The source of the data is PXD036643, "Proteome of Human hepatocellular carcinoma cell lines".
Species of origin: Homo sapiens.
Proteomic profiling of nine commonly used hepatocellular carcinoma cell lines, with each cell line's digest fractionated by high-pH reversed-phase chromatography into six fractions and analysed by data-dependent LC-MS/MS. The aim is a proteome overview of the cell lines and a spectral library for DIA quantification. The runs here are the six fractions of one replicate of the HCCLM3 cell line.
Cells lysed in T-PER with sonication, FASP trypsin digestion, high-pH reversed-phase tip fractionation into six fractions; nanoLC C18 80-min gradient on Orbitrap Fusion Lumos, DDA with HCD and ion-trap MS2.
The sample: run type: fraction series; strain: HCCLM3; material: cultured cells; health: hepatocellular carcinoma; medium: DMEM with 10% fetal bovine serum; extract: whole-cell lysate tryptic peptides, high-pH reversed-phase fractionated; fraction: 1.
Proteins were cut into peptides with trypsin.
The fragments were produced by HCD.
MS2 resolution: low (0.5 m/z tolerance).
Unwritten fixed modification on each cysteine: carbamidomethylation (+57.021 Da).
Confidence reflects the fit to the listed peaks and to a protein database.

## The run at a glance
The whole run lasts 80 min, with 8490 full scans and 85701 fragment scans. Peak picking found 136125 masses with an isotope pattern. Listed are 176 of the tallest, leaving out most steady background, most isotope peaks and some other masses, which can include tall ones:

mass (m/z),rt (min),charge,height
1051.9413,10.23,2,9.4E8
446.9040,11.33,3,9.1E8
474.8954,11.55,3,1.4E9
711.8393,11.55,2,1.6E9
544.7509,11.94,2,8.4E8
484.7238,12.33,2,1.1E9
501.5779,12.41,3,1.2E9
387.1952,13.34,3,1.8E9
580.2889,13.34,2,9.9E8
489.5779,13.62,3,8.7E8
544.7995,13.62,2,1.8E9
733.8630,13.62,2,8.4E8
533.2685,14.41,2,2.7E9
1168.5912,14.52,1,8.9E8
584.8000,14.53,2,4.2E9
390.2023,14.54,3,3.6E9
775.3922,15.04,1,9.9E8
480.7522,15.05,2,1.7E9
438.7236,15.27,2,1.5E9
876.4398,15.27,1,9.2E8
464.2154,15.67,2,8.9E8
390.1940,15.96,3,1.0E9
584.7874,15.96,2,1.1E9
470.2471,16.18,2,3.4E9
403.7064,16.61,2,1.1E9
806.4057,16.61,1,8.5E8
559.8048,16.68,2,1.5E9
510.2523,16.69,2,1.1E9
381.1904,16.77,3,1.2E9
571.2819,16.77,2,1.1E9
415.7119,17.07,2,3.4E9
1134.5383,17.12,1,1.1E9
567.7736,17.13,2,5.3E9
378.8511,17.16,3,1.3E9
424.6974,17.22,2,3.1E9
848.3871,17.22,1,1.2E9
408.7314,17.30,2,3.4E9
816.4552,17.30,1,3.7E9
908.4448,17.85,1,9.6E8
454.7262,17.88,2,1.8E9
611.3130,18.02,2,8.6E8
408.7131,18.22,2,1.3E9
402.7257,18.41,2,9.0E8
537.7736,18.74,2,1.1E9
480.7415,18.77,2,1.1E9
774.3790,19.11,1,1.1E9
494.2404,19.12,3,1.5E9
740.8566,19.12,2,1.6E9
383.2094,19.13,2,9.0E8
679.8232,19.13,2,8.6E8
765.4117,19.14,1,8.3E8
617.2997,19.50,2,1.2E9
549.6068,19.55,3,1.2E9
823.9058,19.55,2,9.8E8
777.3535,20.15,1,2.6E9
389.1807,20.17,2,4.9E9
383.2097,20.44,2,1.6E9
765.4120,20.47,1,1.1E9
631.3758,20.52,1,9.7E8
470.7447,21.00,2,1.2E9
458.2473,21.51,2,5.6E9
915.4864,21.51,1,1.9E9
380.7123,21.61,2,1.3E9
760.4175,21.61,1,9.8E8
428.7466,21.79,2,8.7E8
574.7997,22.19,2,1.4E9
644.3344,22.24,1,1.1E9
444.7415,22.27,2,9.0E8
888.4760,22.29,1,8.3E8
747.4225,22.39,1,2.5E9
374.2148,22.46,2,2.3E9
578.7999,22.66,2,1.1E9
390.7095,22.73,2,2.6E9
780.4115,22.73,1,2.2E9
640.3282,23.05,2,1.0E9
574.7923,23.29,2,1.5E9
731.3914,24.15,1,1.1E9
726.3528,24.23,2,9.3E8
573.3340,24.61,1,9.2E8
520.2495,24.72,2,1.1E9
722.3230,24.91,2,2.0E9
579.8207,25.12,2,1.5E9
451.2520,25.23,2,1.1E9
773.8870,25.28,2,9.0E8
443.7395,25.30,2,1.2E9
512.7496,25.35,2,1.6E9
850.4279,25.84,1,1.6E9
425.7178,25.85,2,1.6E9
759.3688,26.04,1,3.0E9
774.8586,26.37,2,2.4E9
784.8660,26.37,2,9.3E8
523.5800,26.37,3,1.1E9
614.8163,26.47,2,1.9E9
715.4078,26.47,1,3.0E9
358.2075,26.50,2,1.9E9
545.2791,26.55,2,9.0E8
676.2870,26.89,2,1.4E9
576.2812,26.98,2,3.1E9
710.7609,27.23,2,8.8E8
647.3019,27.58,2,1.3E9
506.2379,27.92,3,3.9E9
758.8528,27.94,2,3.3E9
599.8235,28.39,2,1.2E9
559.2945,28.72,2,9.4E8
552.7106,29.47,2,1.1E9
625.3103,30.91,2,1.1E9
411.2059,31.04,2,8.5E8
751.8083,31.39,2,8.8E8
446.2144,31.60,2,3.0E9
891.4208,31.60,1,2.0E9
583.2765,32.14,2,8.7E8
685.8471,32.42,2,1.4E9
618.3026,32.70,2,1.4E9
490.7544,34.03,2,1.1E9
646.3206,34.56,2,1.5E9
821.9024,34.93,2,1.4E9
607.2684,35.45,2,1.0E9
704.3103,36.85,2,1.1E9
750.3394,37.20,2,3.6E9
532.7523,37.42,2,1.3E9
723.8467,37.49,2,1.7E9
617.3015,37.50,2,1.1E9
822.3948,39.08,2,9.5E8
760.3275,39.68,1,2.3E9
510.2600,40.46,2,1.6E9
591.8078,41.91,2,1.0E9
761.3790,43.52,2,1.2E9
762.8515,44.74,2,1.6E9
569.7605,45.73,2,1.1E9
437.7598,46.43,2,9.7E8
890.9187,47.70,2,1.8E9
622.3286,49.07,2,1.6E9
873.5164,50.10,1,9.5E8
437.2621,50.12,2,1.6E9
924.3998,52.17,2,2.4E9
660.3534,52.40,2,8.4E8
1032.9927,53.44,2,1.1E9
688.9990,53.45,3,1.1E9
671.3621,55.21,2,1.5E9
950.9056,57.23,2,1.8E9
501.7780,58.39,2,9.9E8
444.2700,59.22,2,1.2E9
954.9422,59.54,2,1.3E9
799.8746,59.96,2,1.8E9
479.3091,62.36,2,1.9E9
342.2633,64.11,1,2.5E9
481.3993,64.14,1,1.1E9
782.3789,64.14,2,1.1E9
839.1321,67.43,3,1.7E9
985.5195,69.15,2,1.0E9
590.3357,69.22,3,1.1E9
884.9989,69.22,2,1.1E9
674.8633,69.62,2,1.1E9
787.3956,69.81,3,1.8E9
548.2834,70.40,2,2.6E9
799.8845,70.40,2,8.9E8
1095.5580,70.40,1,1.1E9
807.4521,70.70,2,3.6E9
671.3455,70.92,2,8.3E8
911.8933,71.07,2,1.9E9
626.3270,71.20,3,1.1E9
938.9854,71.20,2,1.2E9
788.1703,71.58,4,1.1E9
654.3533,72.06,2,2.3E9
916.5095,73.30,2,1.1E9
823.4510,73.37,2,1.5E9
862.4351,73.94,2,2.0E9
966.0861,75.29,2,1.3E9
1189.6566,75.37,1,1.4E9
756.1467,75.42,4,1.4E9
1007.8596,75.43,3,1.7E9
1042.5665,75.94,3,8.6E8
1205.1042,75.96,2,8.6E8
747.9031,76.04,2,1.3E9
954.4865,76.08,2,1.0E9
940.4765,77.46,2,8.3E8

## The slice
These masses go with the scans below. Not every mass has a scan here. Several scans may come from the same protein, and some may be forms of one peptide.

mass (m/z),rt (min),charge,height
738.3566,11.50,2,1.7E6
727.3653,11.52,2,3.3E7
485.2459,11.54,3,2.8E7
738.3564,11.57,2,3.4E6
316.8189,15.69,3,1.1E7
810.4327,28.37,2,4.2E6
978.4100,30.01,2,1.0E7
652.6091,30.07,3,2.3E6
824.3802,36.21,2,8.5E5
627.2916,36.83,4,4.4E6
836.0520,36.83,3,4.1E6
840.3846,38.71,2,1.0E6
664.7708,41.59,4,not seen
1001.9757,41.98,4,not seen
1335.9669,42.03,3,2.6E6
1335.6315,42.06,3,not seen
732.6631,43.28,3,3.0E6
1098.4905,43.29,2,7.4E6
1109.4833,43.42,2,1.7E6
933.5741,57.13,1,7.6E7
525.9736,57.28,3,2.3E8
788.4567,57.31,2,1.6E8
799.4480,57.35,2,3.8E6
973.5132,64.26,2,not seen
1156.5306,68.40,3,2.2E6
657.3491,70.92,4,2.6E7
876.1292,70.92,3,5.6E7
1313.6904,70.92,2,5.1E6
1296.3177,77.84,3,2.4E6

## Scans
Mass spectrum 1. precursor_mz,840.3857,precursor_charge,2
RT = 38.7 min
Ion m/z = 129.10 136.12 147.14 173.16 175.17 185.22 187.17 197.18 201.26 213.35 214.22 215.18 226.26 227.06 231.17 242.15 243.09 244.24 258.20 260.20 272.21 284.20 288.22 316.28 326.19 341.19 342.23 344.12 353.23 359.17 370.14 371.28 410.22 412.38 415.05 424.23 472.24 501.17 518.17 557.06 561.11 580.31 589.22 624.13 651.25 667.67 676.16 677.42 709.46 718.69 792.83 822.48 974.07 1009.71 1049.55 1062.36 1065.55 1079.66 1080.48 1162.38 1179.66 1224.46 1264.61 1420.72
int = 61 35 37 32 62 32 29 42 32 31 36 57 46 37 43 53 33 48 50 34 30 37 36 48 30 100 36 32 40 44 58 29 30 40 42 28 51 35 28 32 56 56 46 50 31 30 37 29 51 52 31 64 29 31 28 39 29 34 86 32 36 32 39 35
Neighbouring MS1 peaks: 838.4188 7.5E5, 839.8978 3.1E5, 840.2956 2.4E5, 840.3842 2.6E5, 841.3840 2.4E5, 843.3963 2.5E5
Peptide candidates: {"ENPCQEQGDVIQIK and a sodium ion in place of a proton (+21.982 Da), position not fixed by the fragments": "90%"}
From: Negative elongation factor A (NELFA, Q9H3P2)
Labelled peaks:
y1 147.14
y2 260.20
y10 1179.66
b2 244.24
b3 341.19
b4 501.17
b9 1080.48
b12 1420.72
y1-H2O 129.10
b2-H2O 226.26

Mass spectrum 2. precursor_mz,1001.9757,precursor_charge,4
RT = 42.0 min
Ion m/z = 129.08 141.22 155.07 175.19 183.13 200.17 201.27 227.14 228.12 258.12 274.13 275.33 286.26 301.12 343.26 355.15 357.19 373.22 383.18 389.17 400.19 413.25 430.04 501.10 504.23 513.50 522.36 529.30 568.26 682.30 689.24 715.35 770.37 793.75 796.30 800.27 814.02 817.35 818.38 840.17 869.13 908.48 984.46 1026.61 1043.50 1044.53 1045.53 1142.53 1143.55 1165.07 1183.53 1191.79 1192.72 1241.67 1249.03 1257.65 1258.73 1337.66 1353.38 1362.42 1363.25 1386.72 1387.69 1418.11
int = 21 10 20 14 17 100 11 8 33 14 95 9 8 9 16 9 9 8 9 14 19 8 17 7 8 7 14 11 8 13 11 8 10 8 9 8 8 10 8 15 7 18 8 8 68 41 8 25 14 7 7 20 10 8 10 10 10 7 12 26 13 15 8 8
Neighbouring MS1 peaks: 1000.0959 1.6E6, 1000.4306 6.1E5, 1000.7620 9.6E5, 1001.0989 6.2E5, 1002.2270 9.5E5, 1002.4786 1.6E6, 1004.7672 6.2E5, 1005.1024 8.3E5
Peptide candidates: {"NIDGIGDQEVIKPEN(+0.98)GEHQDSTLKEDVPEQGKDDVR": "95%"}
From: Putative E3 ubiquitin-protein ligase UBR7 (UBR7, Q8N806)
Labelled peaks:
y1 175.19
y2 274.13
y3 389.17
y4 504.23
y6 689.24
y7 817.35
y9 1043.50
y9²⁺ 522.36
y10 1142.53
y11 1257.65
y12 1386.72
y21²⁺ 1191.79
y22²⁺ 1249.03
y24²⁺ 1362.42
y31³⁺ 1165.07
b2 228.12
b4 400.19
y9-NH3 1026.61
b4-NH3 383.18
b8-NH3 796.30
a2 200.17
b3 or b7²⁺ 343.26
y16²⁺ or y24³⁺ 908.48
y9 isotope 1044.53
y10 isotope 1143.55
y11 isotope 1258.73
y12 isotope 1387.69

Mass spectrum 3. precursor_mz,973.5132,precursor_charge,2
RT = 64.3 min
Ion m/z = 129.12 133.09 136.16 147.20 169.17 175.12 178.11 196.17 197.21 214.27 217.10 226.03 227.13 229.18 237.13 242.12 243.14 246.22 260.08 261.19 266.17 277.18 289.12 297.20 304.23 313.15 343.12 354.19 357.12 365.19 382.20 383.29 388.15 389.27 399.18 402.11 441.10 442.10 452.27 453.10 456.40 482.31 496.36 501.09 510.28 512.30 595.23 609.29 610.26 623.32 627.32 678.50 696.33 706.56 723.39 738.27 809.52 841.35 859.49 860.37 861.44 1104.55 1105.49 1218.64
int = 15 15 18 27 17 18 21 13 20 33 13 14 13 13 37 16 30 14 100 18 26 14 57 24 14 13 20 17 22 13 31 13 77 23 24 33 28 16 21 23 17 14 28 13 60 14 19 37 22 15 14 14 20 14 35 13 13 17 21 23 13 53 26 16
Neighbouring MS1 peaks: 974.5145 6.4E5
Peptide candidates: {"VCQILDIPFHQVSYVK": "99%"}
From: Mitochondrial tRNA-specific 2-thiouridylase 1 (TRMU, O75648)
Labelled peaks:
y1 147.20
y2 246.22
y4 496.36
y5 595.23
y6 723.39
y7 860.37
y9 1104.55
y10²⁺ 609.29
b2 260.08
b3 388.15
b4 501.09
y1-H2O 129.12
y2-NH3 229.18
b2-H2O 242.12
immonium Y 136.16
b3 isotope 389.27
y7 isotope 861.44
y9 isotope 1105.49

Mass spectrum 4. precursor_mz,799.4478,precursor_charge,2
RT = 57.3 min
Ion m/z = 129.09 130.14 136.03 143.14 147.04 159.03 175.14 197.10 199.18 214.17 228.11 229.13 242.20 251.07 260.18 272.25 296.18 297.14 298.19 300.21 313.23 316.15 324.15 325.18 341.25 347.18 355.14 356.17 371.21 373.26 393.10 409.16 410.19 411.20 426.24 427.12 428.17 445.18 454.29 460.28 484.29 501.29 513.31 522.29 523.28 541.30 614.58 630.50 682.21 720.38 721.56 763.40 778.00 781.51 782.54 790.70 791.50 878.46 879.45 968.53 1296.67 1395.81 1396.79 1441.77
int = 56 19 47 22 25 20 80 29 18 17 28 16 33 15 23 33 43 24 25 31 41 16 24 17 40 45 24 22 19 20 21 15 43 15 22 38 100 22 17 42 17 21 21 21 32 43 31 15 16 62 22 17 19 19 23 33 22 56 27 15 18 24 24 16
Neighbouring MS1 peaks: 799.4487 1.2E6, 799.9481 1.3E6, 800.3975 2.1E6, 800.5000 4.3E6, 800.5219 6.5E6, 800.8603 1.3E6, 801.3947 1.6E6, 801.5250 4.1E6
Peptide candidates: {"KIEEIKDFLLTAR plus a sodium ion in place of a proton (+21.982 Da), site not determined": "90%"}
From: Large ribosomal subunit protein eL38 (RPL38, P63173)
Labelled peaks:
y1 175.14
y3 347.18
y4 460.28
y6 720.38
b2 242.20
b3 393.10
b4 522.29
b6 763.40
b7 878.46
b8²⁺ 513.31
y2-H2O 228.11
a2 214.17
a12 1395.81
prec-H2O²⁺ 790.70
y6 isotope 721.56
b7 isotope 879.45

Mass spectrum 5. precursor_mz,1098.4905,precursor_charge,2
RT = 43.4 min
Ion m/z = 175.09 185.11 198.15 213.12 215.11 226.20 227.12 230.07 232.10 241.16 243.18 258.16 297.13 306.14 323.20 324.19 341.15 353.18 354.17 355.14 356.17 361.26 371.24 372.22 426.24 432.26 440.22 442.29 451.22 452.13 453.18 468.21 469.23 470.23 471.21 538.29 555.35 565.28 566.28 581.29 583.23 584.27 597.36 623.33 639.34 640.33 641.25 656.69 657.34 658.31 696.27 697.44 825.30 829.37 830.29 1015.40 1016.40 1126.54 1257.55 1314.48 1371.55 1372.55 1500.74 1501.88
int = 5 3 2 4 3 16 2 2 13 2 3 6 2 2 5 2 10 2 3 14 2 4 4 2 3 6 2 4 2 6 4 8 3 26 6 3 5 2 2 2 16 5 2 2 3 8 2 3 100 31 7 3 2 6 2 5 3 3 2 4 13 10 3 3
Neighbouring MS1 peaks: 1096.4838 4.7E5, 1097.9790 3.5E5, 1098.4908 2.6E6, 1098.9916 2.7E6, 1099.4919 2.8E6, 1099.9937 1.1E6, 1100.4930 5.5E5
Peptide candidates: {"DPQELLEGGNQGEGDPQAEGR": "99%"}
From: Protein phosphatase 1F (PPM1F, P49593)
Labelled peaks:
y1 175.09
y2 232.10
y3 361.26
y4 432.26
y6 657.34
y8 829.37
y10 1015.40
y12 1257.55
y13 1314.48
y14 1371.55
y15 1500.74
b2 213.12
b3 341.15
b4 470.23
b5 583.23
b6 696.27
b7 825.30
y2-NH3 215.11
y6-H2O 639.34
y6-NH3 640.33
y11-NH3 1126.54
b3-H2O 323.20
b4-H2O 452.13
b5-H2O 565.28
b5-NH3 566.28
a2 185.11
a4 442.29
a5 555.35
b4 isotope 471.21
b5 isotope 584.27
y6-NH3 isotope 641.25
y6 isotope 658.31
b6 isotope 697.44
y8 isotope 830.29
y10 isotope 1016.40
y14 isotope 1372.55
y15 isotope 1501.88

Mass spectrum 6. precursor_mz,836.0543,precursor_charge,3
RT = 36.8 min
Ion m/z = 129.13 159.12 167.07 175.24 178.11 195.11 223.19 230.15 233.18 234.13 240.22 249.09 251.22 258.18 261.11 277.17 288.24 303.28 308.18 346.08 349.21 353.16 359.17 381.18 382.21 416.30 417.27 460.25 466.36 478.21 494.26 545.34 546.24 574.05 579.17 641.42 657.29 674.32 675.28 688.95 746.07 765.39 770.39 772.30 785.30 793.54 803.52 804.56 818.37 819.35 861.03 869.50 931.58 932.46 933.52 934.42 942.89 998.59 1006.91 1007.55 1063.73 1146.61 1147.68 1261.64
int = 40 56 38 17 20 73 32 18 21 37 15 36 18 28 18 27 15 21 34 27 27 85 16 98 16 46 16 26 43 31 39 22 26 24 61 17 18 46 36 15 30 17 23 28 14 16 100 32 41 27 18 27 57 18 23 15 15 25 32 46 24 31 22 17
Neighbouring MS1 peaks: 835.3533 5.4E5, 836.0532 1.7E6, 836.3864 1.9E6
Peptide candidates: {"SVGHIFEMDDNDSQKEEEIRK": "99%"}
From: NGFI-A-binding protein 2 (NAB2, Q15742)
Labelled peaks:
y2 303.28
y3 416.30
y4 545.34
y5 674.32
y7 931.58
y9 1146.61
y10 1261.64
y12²⁺ 746.07
y15²⁺ 933.52
y16²⁺ 1006.91
y17²⁺ 1063.73
b4 381.18
b5 494.26
b6 641.42
b7 770.39
y1-H2O 129.13
y5-NH3 657.29
a2 159.12
y6 or y13²⁺ 803.52
b4 isotope 382.21
y3 isotope 417.27
y7 isotope 932.46
y9 isotope 1147.68

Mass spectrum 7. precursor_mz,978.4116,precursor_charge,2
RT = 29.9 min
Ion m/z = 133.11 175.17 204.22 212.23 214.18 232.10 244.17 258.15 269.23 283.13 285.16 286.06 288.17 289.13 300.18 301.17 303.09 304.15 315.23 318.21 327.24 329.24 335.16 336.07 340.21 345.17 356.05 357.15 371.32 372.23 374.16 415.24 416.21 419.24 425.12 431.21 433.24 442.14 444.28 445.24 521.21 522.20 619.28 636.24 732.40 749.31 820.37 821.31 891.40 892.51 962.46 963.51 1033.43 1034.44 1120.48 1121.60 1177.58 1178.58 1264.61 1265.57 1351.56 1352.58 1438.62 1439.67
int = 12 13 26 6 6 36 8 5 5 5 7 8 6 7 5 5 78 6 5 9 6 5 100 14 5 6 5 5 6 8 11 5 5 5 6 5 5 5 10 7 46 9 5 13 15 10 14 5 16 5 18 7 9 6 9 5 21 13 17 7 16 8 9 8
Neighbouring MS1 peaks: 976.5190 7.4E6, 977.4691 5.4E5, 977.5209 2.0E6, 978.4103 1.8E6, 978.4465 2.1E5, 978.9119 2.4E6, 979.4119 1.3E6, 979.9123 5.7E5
Peptide candidates: {"CAAAGSSSSGSAAAALDADCR": "99%"}
From: Lysophosphatidylserine lipase ABHD12 (ABHD12, Q8N2K0)
Labelled peaks:
y1 175.17
y2 335.16
y4 521.21
y5 636.24
y6 749.31
y7 820.37
y8 891.40
y9 962.46
y10 1033.43
y11 1120.48
y12 1177.58
y13 1264.61
y14 1351.56
y15 1438.62
b2 232.10
b3 303.09
b4 374.16
b5 431.21
y2-NH3 318.21
y3-NH3 433.24
y5-NH3 619.28
b2-H2O 214.18
b3-H2O 285.16
b3-NH3 286.06
b4-H2O 356.05
a1 133.11
a2 204.22
y4 isotope 522.20
y7 isotope 821.31
y8 isotope 892.51
y9 isotope 963.51
y10 isotope 1034.44
y11 isotope 1121.60
y12 isotope 1178.58
y13 isotope 1265.57
y14 isotope 1352.58
y15 isotope 1439.67

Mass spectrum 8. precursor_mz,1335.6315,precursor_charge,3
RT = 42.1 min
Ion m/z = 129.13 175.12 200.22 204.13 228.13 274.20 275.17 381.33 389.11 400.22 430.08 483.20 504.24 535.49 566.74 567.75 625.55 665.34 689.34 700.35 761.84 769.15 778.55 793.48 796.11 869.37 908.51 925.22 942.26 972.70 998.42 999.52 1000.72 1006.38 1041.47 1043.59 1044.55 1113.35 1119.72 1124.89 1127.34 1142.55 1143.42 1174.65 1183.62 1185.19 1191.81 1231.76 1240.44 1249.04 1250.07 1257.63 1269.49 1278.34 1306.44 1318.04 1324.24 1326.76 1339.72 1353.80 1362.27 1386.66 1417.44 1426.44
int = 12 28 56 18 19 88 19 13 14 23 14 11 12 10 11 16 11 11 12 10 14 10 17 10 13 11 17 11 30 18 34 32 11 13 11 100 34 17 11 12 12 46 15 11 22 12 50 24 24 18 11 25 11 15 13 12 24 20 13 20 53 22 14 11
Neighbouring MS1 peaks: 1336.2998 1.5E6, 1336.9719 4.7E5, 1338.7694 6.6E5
Same neutral mass as scan 2, in a different charge state and at about the same time. Shared peaks include scan 2's y6, y9, y10, y11, y12, y21²⁺, y22²⁺ and y24²⁺.
Peptide candidates: {"NIDGIGDQEVIKPEN(+0.98)GEHQDSTLKEDVPEQGKDDVR": "90%"}
From: Putative E3 ubiquitin-protein ligase UBR7 (UBR7, Q8N806)
Labelled peaks:
y1 175.12
y2 274.20
y3 389.11
y4 504.24
y6 689.34
y9 1043.59
y10 1142.55
y11 1257.63
y12 1386.66
y21²⁺ 1191.81
y22²⁺ 1249.04
y24²⁺ 1362.27
y25²⁺ 1426.44
b2 228.13
b4 400.22
b9 942.26
b10 1041.47
a2 200.22
y16²⁺ or y24³⁺ 908.51
y9 isotope 1044.55
y10 isotope 1143.42

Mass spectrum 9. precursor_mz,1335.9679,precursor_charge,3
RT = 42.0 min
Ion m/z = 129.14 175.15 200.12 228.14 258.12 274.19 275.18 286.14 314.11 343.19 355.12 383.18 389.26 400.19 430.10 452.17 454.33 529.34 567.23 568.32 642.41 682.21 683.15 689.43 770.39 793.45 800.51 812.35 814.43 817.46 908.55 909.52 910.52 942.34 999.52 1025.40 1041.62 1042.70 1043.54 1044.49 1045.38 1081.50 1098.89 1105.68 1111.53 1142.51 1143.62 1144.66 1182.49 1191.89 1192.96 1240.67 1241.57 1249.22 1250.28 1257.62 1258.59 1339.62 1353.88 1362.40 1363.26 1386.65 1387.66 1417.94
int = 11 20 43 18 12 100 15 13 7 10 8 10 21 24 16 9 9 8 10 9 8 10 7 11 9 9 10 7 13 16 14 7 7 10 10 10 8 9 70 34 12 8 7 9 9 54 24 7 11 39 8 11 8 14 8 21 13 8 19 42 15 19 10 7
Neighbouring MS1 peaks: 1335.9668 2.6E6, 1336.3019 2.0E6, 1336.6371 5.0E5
Peptide candidates: {"NIDGIGDQEVIKPEN(+0.98)GEHQDSTLKEDVPEQGKDDVR with an M+1 precursor": "90%"}
From: Putative E3 ubiquitin-protein ligase UBR7 (UBR7, Q8N806)
Labelled peaks:
y1 175.15
y2 274.19
y3 389.26
y6 689.43
y7 817.46
y9 1043.54
y10 1142.51
y11 1257.62
y12 1386.65
y14²⁺ 814.43
y19²⁺ 1098.89
y21²⁺ 1191.89
y22²⁺ 1249.22
y24²⁺ 1362.40
b2 228.14
b3 343.19
b4 400.19
b9 942.34
b10 1041.62
b15²⁺ 812.35
b22³⁺ 793.45
b4-NH3 383.18
a2 200.12
y16²⁺ or y24³⁺ 908.55
y9 isotope 1044.49
y10 isotope 1143.62
y11 isotope 1258.59
y12 isotope 1387.66

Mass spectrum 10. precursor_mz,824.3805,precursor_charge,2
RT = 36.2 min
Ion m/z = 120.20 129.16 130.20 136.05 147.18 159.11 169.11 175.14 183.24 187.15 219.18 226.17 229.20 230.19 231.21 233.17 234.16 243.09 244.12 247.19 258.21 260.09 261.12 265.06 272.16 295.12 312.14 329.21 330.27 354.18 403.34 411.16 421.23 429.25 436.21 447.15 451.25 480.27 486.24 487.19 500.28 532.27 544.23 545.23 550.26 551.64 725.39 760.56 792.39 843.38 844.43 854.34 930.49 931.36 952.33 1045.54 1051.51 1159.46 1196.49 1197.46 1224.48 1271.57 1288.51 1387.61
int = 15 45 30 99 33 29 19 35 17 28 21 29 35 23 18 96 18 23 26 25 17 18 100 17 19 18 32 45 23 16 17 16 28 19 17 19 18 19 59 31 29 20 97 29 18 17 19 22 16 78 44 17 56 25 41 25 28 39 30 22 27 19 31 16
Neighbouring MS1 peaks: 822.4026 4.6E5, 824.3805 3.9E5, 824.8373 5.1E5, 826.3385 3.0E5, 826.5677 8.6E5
Peptide candidates: {"LFVENDSPSDGGTPGR": "99%"}
From: Retinoblastoma-like protein 2 (RBL2, Q08999)
Labelled peaks:
y1 175.14
y3 329.21
y6 544.23
y9 843.38
y10 930.49
y11 1045.54
y12 1159.46
y13 1288.51
y14 1387.61
b2 261.12
y3-NH3 312.14
b2-H2O 243.09
a2 233.17
immonium F 120.20
y6 isotope 545.23
y9 isotope 844.43
y10 isotope 931.36

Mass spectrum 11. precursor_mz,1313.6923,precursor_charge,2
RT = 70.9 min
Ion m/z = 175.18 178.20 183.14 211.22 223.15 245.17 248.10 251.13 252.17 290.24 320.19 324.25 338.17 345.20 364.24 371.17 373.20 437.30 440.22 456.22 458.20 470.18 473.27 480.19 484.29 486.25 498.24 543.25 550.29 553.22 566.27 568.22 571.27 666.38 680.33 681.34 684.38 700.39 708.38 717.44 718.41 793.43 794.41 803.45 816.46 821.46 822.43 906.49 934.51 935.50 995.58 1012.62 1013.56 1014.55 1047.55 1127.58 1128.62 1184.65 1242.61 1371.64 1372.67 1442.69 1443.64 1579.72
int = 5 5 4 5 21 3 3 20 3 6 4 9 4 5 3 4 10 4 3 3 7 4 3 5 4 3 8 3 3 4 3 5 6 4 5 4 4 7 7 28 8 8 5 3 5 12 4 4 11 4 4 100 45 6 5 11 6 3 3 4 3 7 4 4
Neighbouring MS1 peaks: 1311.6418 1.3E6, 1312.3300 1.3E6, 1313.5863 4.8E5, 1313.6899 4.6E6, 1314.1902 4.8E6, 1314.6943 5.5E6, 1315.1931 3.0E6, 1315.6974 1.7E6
Peptide candidates: {"HISCPLLILHAEDDPVVPFQLGR": "99%"}
From: Lysophosphatidylserine lipase ABHD12 (ABHD12, Q8N2K0)
Labelled peaks:
y1 175.18
y3 345.20
y4 473.27
y6 717.44
y7 816.46
y9 1012.62
y10 1127.58
y11 1242.61
y12 1371.64
y13 1442.69
y14 1579.72
b2 251.13
b3 338.17
b4 498.24
b6 708.38
b7 821.46
b8 934.51
b9 1047.55
b10 1184.65
y4-NH3 456.22
y6-NH3 700.39
y9-NH3 995.58
b3-H2O 320.19
b4-H2O 480.19
b7-H2O 803.45
a2 223.15
a4 470.18
a6 680.33
a7 793.43
a8 906.49
y6 isotope 718.41
b7 isotope 822.43
b8 isotope 935.50
y9 isotope 1013.56
y10 isotope 1128.62
y12 isotope 1372.67
y13 isotope 1443.64

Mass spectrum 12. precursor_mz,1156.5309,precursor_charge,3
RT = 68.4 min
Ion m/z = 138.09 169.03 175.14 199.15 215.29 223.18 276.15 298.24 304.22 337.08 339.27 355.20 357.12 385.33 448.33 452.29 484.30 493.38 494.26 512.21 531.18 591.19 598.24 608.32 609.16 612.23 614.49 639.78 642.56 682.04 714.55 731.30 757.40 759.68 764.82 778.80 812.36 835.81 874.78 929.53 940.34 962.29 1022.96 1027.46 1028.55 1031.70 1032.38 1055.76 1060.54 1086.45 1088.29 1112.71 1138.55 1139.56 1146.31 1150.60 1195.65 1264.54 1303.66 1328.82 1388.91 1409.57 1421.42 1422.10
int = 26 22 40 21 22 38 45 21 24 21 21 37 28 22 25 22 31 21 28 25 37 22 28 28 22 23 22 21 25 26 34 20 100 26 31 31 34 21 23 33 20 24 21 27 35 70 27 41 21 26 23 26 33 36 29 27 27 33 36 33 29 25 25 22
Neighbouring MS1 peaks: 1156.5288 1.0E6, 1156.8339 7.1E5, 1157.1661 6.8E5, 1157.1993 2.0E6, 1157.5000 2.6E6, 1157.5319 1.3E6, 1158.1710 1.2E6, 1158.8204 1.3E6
Peptide candidates: {"EGSTHNWQHITDQIGMFCFTGLKPEQVER with a sodium ion in place of a proton (+21.982 Da); the site is not settled": "90%"}
From: Aspartate aminotransferase, mitochondrial (GOT2, P00505)
Labelled peaks:
y1 175.14
y2 304.22
y4 531.18
y6 757.40
y11 1303.66
y19²⁺ 1139.56
y21²⁺ 1264.54
y22²⁺ 1328.82
y23²⁺ 1422.10
b5 512.21
b7 812.36
b8 940.34
b13²⁺ 778.80
b14²⁺ 835.81
b16²⁺ 929.53
y3-H2O 385.33
b2-H2O 169.03
b4-H2O 357.12
b5-H2O 494.26
b6-H2O 608.32
a6 598.24
b27³⁺ or y9 1055.76
prec-H2O³⁺ 1150.60

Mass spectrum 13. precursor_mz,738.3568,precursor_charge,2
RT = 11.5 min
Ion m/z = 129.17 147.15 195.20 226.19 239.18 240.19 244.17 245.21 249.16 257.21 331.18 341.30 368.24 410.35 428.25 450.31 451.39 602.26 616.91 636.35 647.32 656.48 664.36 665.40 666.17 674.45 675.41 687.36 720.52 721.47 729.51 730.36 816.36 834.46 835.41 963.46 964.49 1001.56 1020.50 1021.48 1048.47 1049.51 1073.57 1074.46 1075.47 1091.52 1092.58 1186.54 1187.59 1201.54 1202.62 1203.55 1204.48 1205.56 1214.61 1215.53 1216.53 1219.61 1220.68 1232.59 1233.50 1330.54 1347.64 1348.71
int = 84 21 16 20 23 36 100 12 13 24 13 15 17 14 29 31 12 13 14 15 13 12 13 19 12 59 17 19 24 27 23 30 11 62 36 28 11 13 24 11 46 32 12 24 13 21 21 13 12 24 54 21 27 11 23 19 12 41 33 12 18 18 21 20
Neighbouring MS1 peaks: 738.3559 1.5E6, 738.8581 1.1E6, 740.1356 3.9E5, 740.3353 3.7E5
Peptide candidates: {"KQQQEPTGEPSPK with a sodium ion in place of a proton (+21.982 Da) (unlocalised)": "90%"}
From: High mobility group protein HMGI-C (HMGA2, P52926)
Labelled peaks:
y1 147.15
y2 244.17
y3 331.18
y4 428.25
y9 963.46
y10 1091.52
y11 1219.61
y12 1347.64
y12²⁺ 674.45
b2 257.21
b5 664.36
b9 1048.47
b11 1232.59
b11²⁺ 616.91
y1-H2O 129.17
y2-H2O 226.19
y10-NH3 1074.46
y11-H2O 1201.54
b2-H2O 239.18
b2-NH3 240.19
b3-NH3 368.24
b5-NH3 647.32
b11-H2O 1214.61
a5 636.35
a9 1020.50
b12²⁺ or y12-H2O²⁺ 665.40
prec-H2O²⁺ 729.51
y9 isotope 964.49
b9 isotope 1049.51
y10-NH3 isotope 1075.47
y11 isotope 1220.68
y12 isotope 1348.71

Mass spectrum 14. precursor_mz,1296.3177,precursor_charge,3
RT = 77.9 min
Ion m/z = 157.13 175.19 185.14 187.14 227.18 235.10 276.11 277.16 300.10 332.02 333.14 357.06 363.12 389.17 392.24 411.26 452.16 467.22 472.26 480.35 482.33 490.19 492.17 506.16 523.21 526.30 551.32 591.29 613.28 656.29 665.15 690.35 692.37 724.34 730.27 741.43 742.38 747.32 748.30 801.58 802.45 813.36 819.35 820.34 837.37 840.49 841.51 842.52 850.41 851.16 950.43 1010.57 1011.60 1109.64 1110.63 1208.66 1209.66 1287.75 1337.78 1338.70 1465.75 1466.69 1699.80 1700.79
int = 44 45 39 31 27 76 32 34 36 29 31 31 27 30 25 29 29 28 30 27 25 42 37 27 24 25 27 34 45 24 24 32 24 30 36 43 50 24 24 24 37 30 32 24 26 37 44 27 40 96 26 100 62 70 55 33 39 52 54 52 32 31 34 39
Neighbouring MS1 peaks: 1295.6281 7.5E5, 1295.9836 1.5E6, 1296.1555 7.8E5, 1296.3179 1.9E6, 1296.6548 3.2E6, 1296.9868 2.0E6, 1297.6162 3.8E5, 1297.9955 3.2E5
Peptide candidates: {"ALTGSEDYLLLACDGFFDVVPHQEVVGLVQSHLTR with an M+1 precursor": "90%"}
From: Protein phosphatase 1F (PPM1F, P49593)
Labelled peaks:
y1 175.19
y2 276.11
y3 389.17
y4 526.30
y5 613.28
y6 741.43
y7 840.49
y9 1010.57
y10 1109.64
y11 1208.66
y12 1337.78
y13 1465.75
y15 1699.80
b2 185.14
b8 837.37
b9 950.43
y6-NH3 724.34
b7-H2O 656.29
b8-H2O 819.35
a2 or y1-H2O 157.13
y9 isotope 1011.60
y10 isotope 1110.63
y12 isotope 1338.70
y13 isotope 1466.69
y15 isotope 1700.79

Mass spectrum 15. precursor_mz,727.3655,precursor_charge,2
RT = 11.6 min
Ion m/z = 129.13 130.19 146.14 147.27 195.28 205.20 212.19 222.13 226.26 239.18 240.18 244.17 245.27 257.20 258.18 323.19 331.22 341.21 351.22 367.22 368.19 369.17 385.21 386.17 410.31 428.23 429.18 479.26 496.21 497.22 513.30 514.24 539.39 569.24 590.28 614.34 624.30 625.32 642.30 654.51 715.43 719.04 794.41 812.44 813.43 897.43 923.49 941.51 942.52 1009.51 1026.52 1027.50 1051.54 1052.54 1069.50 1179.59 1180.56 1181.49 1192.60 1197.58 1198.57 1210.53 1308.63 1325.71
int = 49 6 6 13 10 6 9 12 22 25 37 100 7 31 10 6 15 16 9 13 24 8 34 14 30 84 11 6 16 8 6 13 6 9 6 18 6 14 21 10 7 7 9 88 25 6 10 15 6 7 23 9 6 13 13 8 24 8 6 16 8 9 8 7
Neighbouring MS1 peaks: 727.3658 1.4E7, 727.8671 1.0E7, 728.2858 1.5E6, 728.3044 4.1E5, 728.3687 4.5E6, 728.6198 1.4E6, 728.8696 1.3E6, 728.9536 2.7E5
Relative to scan 13, this peptide measures about 21.98 Da lighter. Shared peaks include that scan's b2, y1, y2, y3 and y4. Moved by the same mass: scan 13's b5 to 642.30, b9 to 1026.52, b11 to 1210.53, y9 to 941.51, y10 to 1069.50.
Peptide candidates: {"KQQQEPTGEPSPK": "99%"}
From: High mobility group protein HMGI-C (HMGA2, P52926)
Labelled peaks:
y1 147.27
y2 244.17
y3 331.22
y4 428.23
y6 614.34
y7 715.43
y8 812.44
y9 941.51
y10 1069.50
y11 1197.58
y12 1325.71
b2 257.20
b3 385.21
b4 513.30
b5 642.30
b8 897.43
b9 1026.52
b11 1210.53
y1-H2O 129.13
y2-H2O 226.26
y4-H2O 410.31
y5-H2O 539.39
y8-H2O 794.41
y9-H2O 923.49
y10-H2O 1051.54
y10-NH3 1052.54
y11-H2O 1179.59
y11-NH3 1180.56
y11-H2O²⁺ 590.28
y12-NH3 1308.63
b2-H2O 239.18
b2-NH3 240.18
b3-H2O 367.22
b3-NH3 368.19
b4-NH3 496.21
b5-H2O 624.30
b5-NH3 625.32
b9-NH3 1009.51
b11-H2O 1192.60
b12²⁺ or y12-H2O²⁺ 654.51
b3-NH3 isotope 369.17
y4 isotope 429.18
y8 isotope 813.43
y9 isotope 942.52
b9 isotope 1027.50
y11-NH3 isotope 1181.49
y11 isotope 1198.57

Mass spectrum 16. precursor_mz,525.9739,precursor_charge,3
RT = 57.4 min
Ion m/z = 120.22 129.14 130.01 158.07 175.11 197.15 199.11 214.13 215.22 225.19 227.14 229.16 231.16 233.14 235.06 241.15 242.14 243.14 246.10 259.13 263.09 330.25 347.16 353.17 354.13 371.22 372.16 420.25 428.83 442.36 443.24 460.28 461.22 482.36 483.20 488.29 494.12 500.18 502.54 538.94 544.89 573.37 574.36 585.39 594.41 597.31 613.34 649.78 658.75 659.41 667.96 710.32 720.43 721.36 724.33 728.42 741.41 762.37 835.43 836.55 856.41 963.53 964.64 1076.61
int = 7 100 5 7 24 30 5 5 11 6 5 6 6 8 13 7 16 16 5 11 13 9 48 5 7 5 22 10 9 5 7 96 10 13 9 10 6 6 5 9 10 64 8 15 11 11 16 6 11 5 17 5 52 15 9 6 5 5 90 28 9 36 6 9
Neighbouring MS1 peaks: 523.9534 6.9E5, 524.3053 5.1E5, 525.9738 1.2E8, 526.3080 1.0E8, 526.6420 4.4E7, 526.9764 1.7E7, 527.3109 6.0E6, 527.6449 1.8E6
Relative to scan 4, the neutral mass is about 21.98 Da lighter. The peaks in common include scan 4's b2, y1, y3, y4 and y6. Moved by the same mass, divided by the ion's charge: that scan's b4 to 500.18, b6 to 741.41, b7 to 856.41, b8²⁺ to 502.54.
Peptide candidates: {"KIEEIKDFLLTAR": "99%"}
From: Large ribosomal subunit protein eL38 (RPL38, P63173)
Labelled peaks:
y1 175.11
y2 246.10
y3 347.16
y4 460.28
y5 573.37
y6 720.43
y7 835.43
y8 963.53
y8²⁺ 482.36
y9 1076.61
y9²⁺ 538.94
y11²⁺ 667.96
y12²⁺ 724.33
b2 242.14
b4 500.18
b5 613.34
b6 741.41
b7 856.41
b7²⁺ 428.83
b8²⁺ 502.54
y1-NH3 158.07
y2-NH3 229.16
y3-NH3 330.25
y4-H2O 442.36
y4-NH3 443.24
y10-H2O²⁺ 594.41
b2-NH3 225.19
b3-H2O 353.17
a2 214.13
a5 585.39
immonium F 120.22
y4 isotope 461.22
y5 isotope 574.36
y6 isotope 721.36
y7 isotope 836.55
y8 isotope 964.64

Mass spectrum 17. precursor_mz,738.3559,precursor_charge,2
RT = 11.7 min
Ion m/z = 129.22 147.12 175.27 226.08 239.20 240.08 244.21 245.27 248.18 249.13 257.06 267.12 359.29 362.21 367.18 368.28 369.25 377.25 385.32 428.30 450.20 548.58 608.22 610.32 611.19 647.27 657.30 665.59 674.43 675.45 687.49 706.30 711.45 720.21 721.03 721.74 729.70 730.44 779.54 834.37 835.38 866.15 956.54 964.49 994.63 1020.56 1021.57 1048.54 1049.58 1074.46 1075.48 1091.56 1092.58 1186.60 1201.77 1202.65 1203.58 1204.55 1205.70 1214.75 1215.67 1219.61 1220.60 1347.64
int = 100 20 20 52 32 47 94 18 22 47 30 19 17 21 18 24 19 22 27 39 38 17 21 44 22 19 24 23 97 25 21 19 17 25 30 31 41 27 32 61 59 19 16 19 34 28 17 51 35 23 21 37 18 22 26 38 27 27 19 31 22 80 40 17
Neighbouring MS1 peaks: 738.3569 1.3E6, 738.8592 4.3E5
The same precursor as scan 13 and at about the same time. A modification may sit on another residue here, which would move the fragments between the two sites. Recurring here: that scan's b9, y1, y2, y4, y10, y11, y12 and y12²⁺.
Peptide candidates: {"KQQQEPTGEPSPK with a sodium ion in place of a proton (+21.982 Da); the site is not settled": "90%"}
From: High mobility group protein HMGI-C (HMGA2, P52926)
Labelled peaks:
y1 147.12
y2 244.21
y4 428.30
y8 834.37
y10 1091.56
y11 1219.61
y11²⁺ 610.32
y12 1347.64
y12²⁺ 674.43
b2 257.06
b3 385.32
b9 1048.54
y1-H2O 129.22
b2-H2O 239.20
b2-NH3 240.08
b3-H2O 367.18
b3-NH3 368.28
a6 711.45
a9 1020.56
a11 1204.55
b12²⁺ or y12-H2O²⁺ 665.59
prec-H2O²⁺ 729.70
b9 isotope 1049.58
y10 isotope 1092.58
y11 isotope 1220.60

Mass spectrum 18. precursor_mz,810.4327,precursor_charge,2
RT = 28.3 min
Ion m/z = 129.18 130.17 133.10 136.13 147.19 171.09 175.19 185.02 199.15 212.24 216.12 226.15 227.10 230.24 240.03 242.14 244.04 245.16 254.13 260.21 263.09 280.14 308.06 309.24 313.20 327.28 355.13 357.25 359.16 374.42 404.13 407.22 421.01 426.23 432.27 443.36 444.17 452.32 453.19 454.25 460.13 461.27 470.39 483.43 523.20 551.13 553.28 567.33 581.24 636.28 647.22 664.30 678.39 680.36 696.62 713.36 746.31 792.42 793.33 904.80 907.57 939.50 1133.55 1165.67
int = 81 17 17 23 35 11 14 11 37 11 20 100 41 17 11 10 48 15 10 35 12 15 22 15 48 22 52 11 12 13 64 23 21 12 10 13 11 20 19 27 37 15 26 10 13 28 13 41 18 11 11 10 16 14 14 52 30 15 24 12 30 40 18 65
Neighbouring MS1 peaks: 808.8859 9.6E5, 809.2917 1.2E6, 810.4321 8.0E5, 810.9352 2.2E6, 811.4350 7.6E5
Peptide candidates: {"GATPKPEPEPEQVIK": "99%"}
From: Probable E3 ubiquitin-protein ligase DTX2 (DTX2, Q86UW9)
Labelled peaks:
y1 147.19
y2 260.21
y3 359.16
y6 713.36
y8 939.50
y10 1165.67
y13²⁺ 746.31
b2 129.18
b3 230.24
b4 327.28
b9 907.57
b11 1133.55
b11²⁺ 567.33
b3-H2O 212.24
b7-NH3 664.30
y4-NH3 or y8²⁺ 470.39

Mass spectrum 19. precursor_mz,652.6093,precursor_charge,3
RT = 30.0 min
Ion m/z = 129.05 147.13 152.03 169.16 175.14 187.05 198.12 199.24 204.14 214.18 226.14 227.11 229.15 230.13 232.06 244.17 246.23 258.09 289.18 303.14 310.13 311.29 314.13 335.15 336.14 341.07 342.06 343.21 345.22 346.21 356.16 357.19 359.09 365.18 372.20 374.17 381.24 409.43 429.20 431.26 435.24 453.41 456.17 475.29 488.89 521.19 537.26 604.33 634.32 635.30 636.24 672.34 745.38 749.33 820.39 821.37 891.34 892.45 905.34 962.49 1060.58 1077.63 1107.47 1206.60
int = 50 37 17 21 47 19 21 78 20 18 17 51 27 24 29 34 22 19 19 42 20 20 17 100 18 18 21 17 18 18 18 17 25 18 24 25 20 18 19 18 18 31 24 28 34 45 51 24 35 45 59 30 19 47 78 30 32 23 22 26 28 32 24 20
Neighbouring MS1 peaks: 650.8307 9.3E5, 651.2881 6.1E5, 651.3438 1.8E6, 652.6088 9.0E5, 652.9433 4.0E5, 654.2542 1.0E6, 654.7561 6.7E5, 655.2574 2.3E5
Same neutral mass as scan 7, in a different charge state and at about the same time. Recurring here: that scan's b5, y1, y2, y4, y5, y6, y7 and y9.
Peptide candidates: {"CAAAGSSSSGSAAAALDADCR": "99%"}
From: Lysophosphatidylserine lipase ABHD12 (ABHD12, Q8N2K0)
Labelled peaks:
y1 175.14
y2 335.15
y4 521.19
y5 636.24
y6 749.33
y7 820.39
y9 962.49
b2 232.06
b3 303.14
b4 374.17
b5 431.26
b15²⁺ 604.33
b4-H2O 356.16
b11-H2O 905.34
b11-H2O²⁺ 453.41
b12-H2O²⁺ 488.89
a2 204.14
y8 or b20²⁺ 891.34
y7 isotope 821.37

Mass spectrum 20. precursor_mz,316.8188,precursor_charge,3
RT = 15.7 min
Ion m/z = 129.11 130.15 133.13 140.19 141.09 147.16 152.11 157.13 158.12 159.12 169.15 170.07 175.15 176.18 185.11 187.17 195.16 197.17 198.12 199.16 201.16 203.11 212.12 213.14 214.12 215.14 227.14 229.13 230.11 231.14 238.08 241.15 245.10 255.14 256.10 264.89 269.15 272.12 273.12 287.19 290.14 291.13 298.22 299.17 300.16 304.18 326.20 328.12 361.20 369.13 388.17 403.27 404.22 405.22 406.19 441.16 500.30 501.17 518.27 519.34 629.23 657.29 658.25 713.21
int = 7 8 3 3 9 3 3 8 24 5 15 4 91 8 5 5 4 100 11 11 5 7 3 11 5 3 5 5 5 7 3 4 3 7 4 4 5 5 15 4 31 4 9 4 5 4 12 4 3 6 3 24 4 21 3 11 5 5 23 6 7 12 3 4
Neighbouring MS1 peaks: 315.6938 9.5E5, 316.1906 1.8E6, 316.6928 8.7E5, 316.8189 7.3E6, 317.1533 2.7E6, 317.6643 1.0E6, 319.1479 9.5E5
Peptide candidates: no confident match

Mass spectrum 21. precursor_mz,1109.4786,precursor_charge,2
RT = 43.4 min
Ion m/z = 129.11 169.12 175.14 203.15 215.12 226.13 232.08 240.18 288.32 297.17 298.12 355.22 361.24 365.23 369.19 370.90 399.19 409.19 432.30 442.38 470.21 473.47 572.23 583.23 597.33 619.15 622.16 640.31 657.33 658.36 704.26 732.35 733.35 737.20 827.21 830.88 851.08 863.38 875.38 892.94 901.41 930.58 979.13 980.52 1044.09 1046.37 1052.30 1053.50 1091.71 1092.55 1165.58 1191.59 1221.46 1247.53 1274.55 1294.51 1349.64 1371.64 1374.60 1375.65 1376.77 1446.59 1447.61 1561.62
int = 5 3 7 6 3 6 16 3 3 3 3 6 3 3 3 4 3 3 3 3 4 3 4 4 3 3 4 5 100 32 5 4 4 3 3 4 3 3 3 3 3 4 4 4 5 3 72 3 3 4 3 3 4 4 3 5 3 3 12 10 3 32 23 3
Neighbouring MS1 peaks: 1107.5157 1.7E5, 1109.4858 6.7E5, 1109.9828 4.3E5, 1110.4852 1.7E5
Compared with scan 5, the neutral mass is about 21.98 Da heavier. Recurring here: that scan's b4, b5, y1, y2, y3, y4 and y6.
Peptide candidates: {"DPQELLEGGNQGEGDPQAEGR with a sodium ion in place of a proton (+21.982 Da) (unlocalised)": "90%"}
From: Protein phosphatase 1F (PPM1F, P49593)
Labelled peaks:
y1 175.14
y2 232.08
y3 361.24
y4 432.30
y6 657.33
y9 980.52
y11 1165.58
y20²⁺ 1052.30
b4 470.21
b5 583.23
b10 1053.50
b14 1446.59
b15 1561.62
y2-NH3 215.12
b12-NH3 1221.46
b13-H2O 1371.64
y6 isotope 658.36
b14 isotope 1447.61

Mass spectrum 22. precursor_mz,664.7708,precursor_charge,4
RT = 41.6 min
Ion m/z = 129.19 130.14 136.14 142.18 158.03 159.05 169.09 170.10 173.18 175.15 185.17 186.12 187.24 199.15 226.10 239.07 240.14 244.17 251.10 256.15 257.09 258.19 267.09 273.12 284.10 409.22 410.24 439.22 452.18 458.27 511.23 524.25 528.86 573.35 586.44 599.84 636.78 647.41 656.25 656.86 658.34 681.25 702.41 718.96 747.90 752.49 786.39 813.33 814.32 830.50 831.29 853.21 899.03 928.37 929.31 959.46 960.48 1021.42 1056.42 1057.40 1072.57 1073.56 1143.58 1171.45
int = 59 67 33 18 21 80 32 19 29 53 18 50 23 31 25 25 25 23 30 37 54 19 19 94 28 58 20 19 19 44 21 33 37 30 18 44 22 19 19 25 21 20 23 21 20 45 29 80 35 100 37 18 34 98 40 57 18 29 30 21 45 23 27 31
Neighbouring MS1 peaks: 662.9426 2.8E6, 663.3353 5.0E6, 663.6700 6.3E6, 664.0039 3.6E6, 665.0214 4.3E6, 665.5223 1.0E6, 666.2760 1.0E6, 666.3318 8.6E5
Peptide candidates: {"NWDSLDEHGVCTADKDCEDAYR": "98%"}
From: Mitochondrial tRNA-specific 2-thiouridylase 1 (TRMU, O75648)
Labelled peaks:
y1 175.15
y3 409.22
y4 524.25
y6 813.33
y7 928.37
y8 1056.42
y9 1171.45
y9²⁺ 586.44
y12²⁺ 752.49
y14²⁺ 830.50
y15²⁺ 899.03
y15³⁺ 599.84
y17³⁺ 681.25
y18³⁺ 718.96
y19³⁺ 747.90
y20³⁺ 786.39
y1-NH3 158.03
b2-NH3 284.10
a2 273.12
immonium Y 136.14
immonium W 159.05
y3 isotope 410.24
y6 isotope 814.32
y7 isotope 929.31
y8 isotope 1057.40

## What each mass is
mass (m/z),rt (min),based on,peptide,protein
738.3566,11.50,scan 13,"KQQQEPTGEPSPK and a sodium ion in place of a proton (+21.982 Da), position not fixed by the fragments",HMGA2
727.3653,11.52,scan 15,KQQQEPTGEPSPK,HMGA2
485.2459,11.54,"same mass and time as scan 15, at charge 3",KQQQEPTGEPSPK,HMGA2
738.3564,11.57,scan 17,KQQQEPTGEPSPK with a sodium ion in place of a proton (+21.982 Da); the site is not settled,HMGA2
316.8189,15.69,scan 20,unlabelled,-
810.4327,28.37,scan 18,GATPKPEPEPEQVIK,DTX2
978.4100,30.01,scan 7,CAAAGSSSSGSAAAALDADCR,ABHD12
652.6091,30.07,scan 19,CAAAGSSSSGSAAAALDADCR,ABHD12
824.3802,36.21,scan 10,LFVENDSPSDGGTPGR,RBL2
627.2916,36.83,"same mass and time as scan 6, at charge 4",SVGHIFEMDDNDSQKEEEIRK,NAB2
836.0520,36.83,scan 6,SVGHIFEMDDNDSQKEEEIRK,NAB2
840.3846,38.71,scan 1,ENPCQEQGDVIQIK + a sodium ion in place of a proton (+21.982 Da) (site open),NELFA
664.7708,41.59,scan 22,NWDSLDEHGVCTADKDCEDAYR,TRMU
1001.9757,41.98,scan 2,NIDGIGDQEVIKPEN(+0.98)GEHQDSTLKEDVPEQGKDDVR,UBR7
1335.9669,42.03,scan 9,NIDGIGDQEVIKPEN(+0.98)GEHQDSTLKEDVPEQGKDDVR with an M+1 precursor,UBR7
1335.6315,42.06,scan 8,NIDGIGDQEVIKPEN(+0.98)GEHQDSTLKEDVPEQGKDDVR,UBR7
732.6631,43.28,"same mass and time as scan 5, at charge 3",DPQELLEGGNQGEGDPQAEGR,PPM1F
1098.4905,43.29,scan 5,DPQELLEGGNQGEGDPQAEGR,PPM1F
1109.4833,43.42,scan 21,DPQELLEGGNQGEGDPQAEGR + a sodium ion in place of a proton (+21.982 Da) (site open),PPM1F
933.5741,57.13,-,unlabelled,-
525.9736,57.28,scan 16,KIEEIKDFLLTAR,RPL38
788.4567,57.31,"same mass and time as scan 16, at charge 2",KIEEIKDFLLTAR,RPL38
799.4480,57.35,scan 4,"KIEEIKDFLLTAR and a sodium ion in place of a proton (+21.982 Da), position not fixed by the fragments",RPL38
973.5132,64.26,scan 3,VCQILDIPFHQVSYVK,TRMU
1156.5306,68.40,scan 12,EGSTHNWQHITDQIGMFCFTGLKPEQVER with a sodium ion in place of a proton (+21.982 Da) (unlocalised),GOT2
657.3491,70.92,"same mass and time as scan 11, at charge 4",HISCPLLILHAEDDPVVPFQLGR,ABHD12
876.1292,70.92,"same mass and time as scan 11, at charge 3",HISCPLLILHAEDDPVVPFQLGR,ABHD12
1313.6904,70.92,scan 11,HISCPLLILHAEDDPVVPFQLGR,ABHD12
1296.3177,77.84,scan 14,ALTGSEDYLLLACDGFFDVVPHQEVVGLVQSHLTR with an M+1 precursor,PPM1F

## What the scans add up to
- Scans 3 and 22: 2 peptides of Mitochondrial tRNA-specific 2-thiouridylase 1 (TRMU, O75648). These scans cover residues 38-75 of its 421 residues.
- Scans 5, 14 and 21: 2 peptides of Protein phosphatase 1F (PPM1F, P49593). These scans cover residues 347-381 and 415-435 of its 454 residues.
- Scans 7, 11 and 19: 2 peptides of Lysophosphatidylserine lipase ABHD12 (ABHD12, Q8N2K0). These scans cover residues 15-35 and 320-342 of its 398 residues.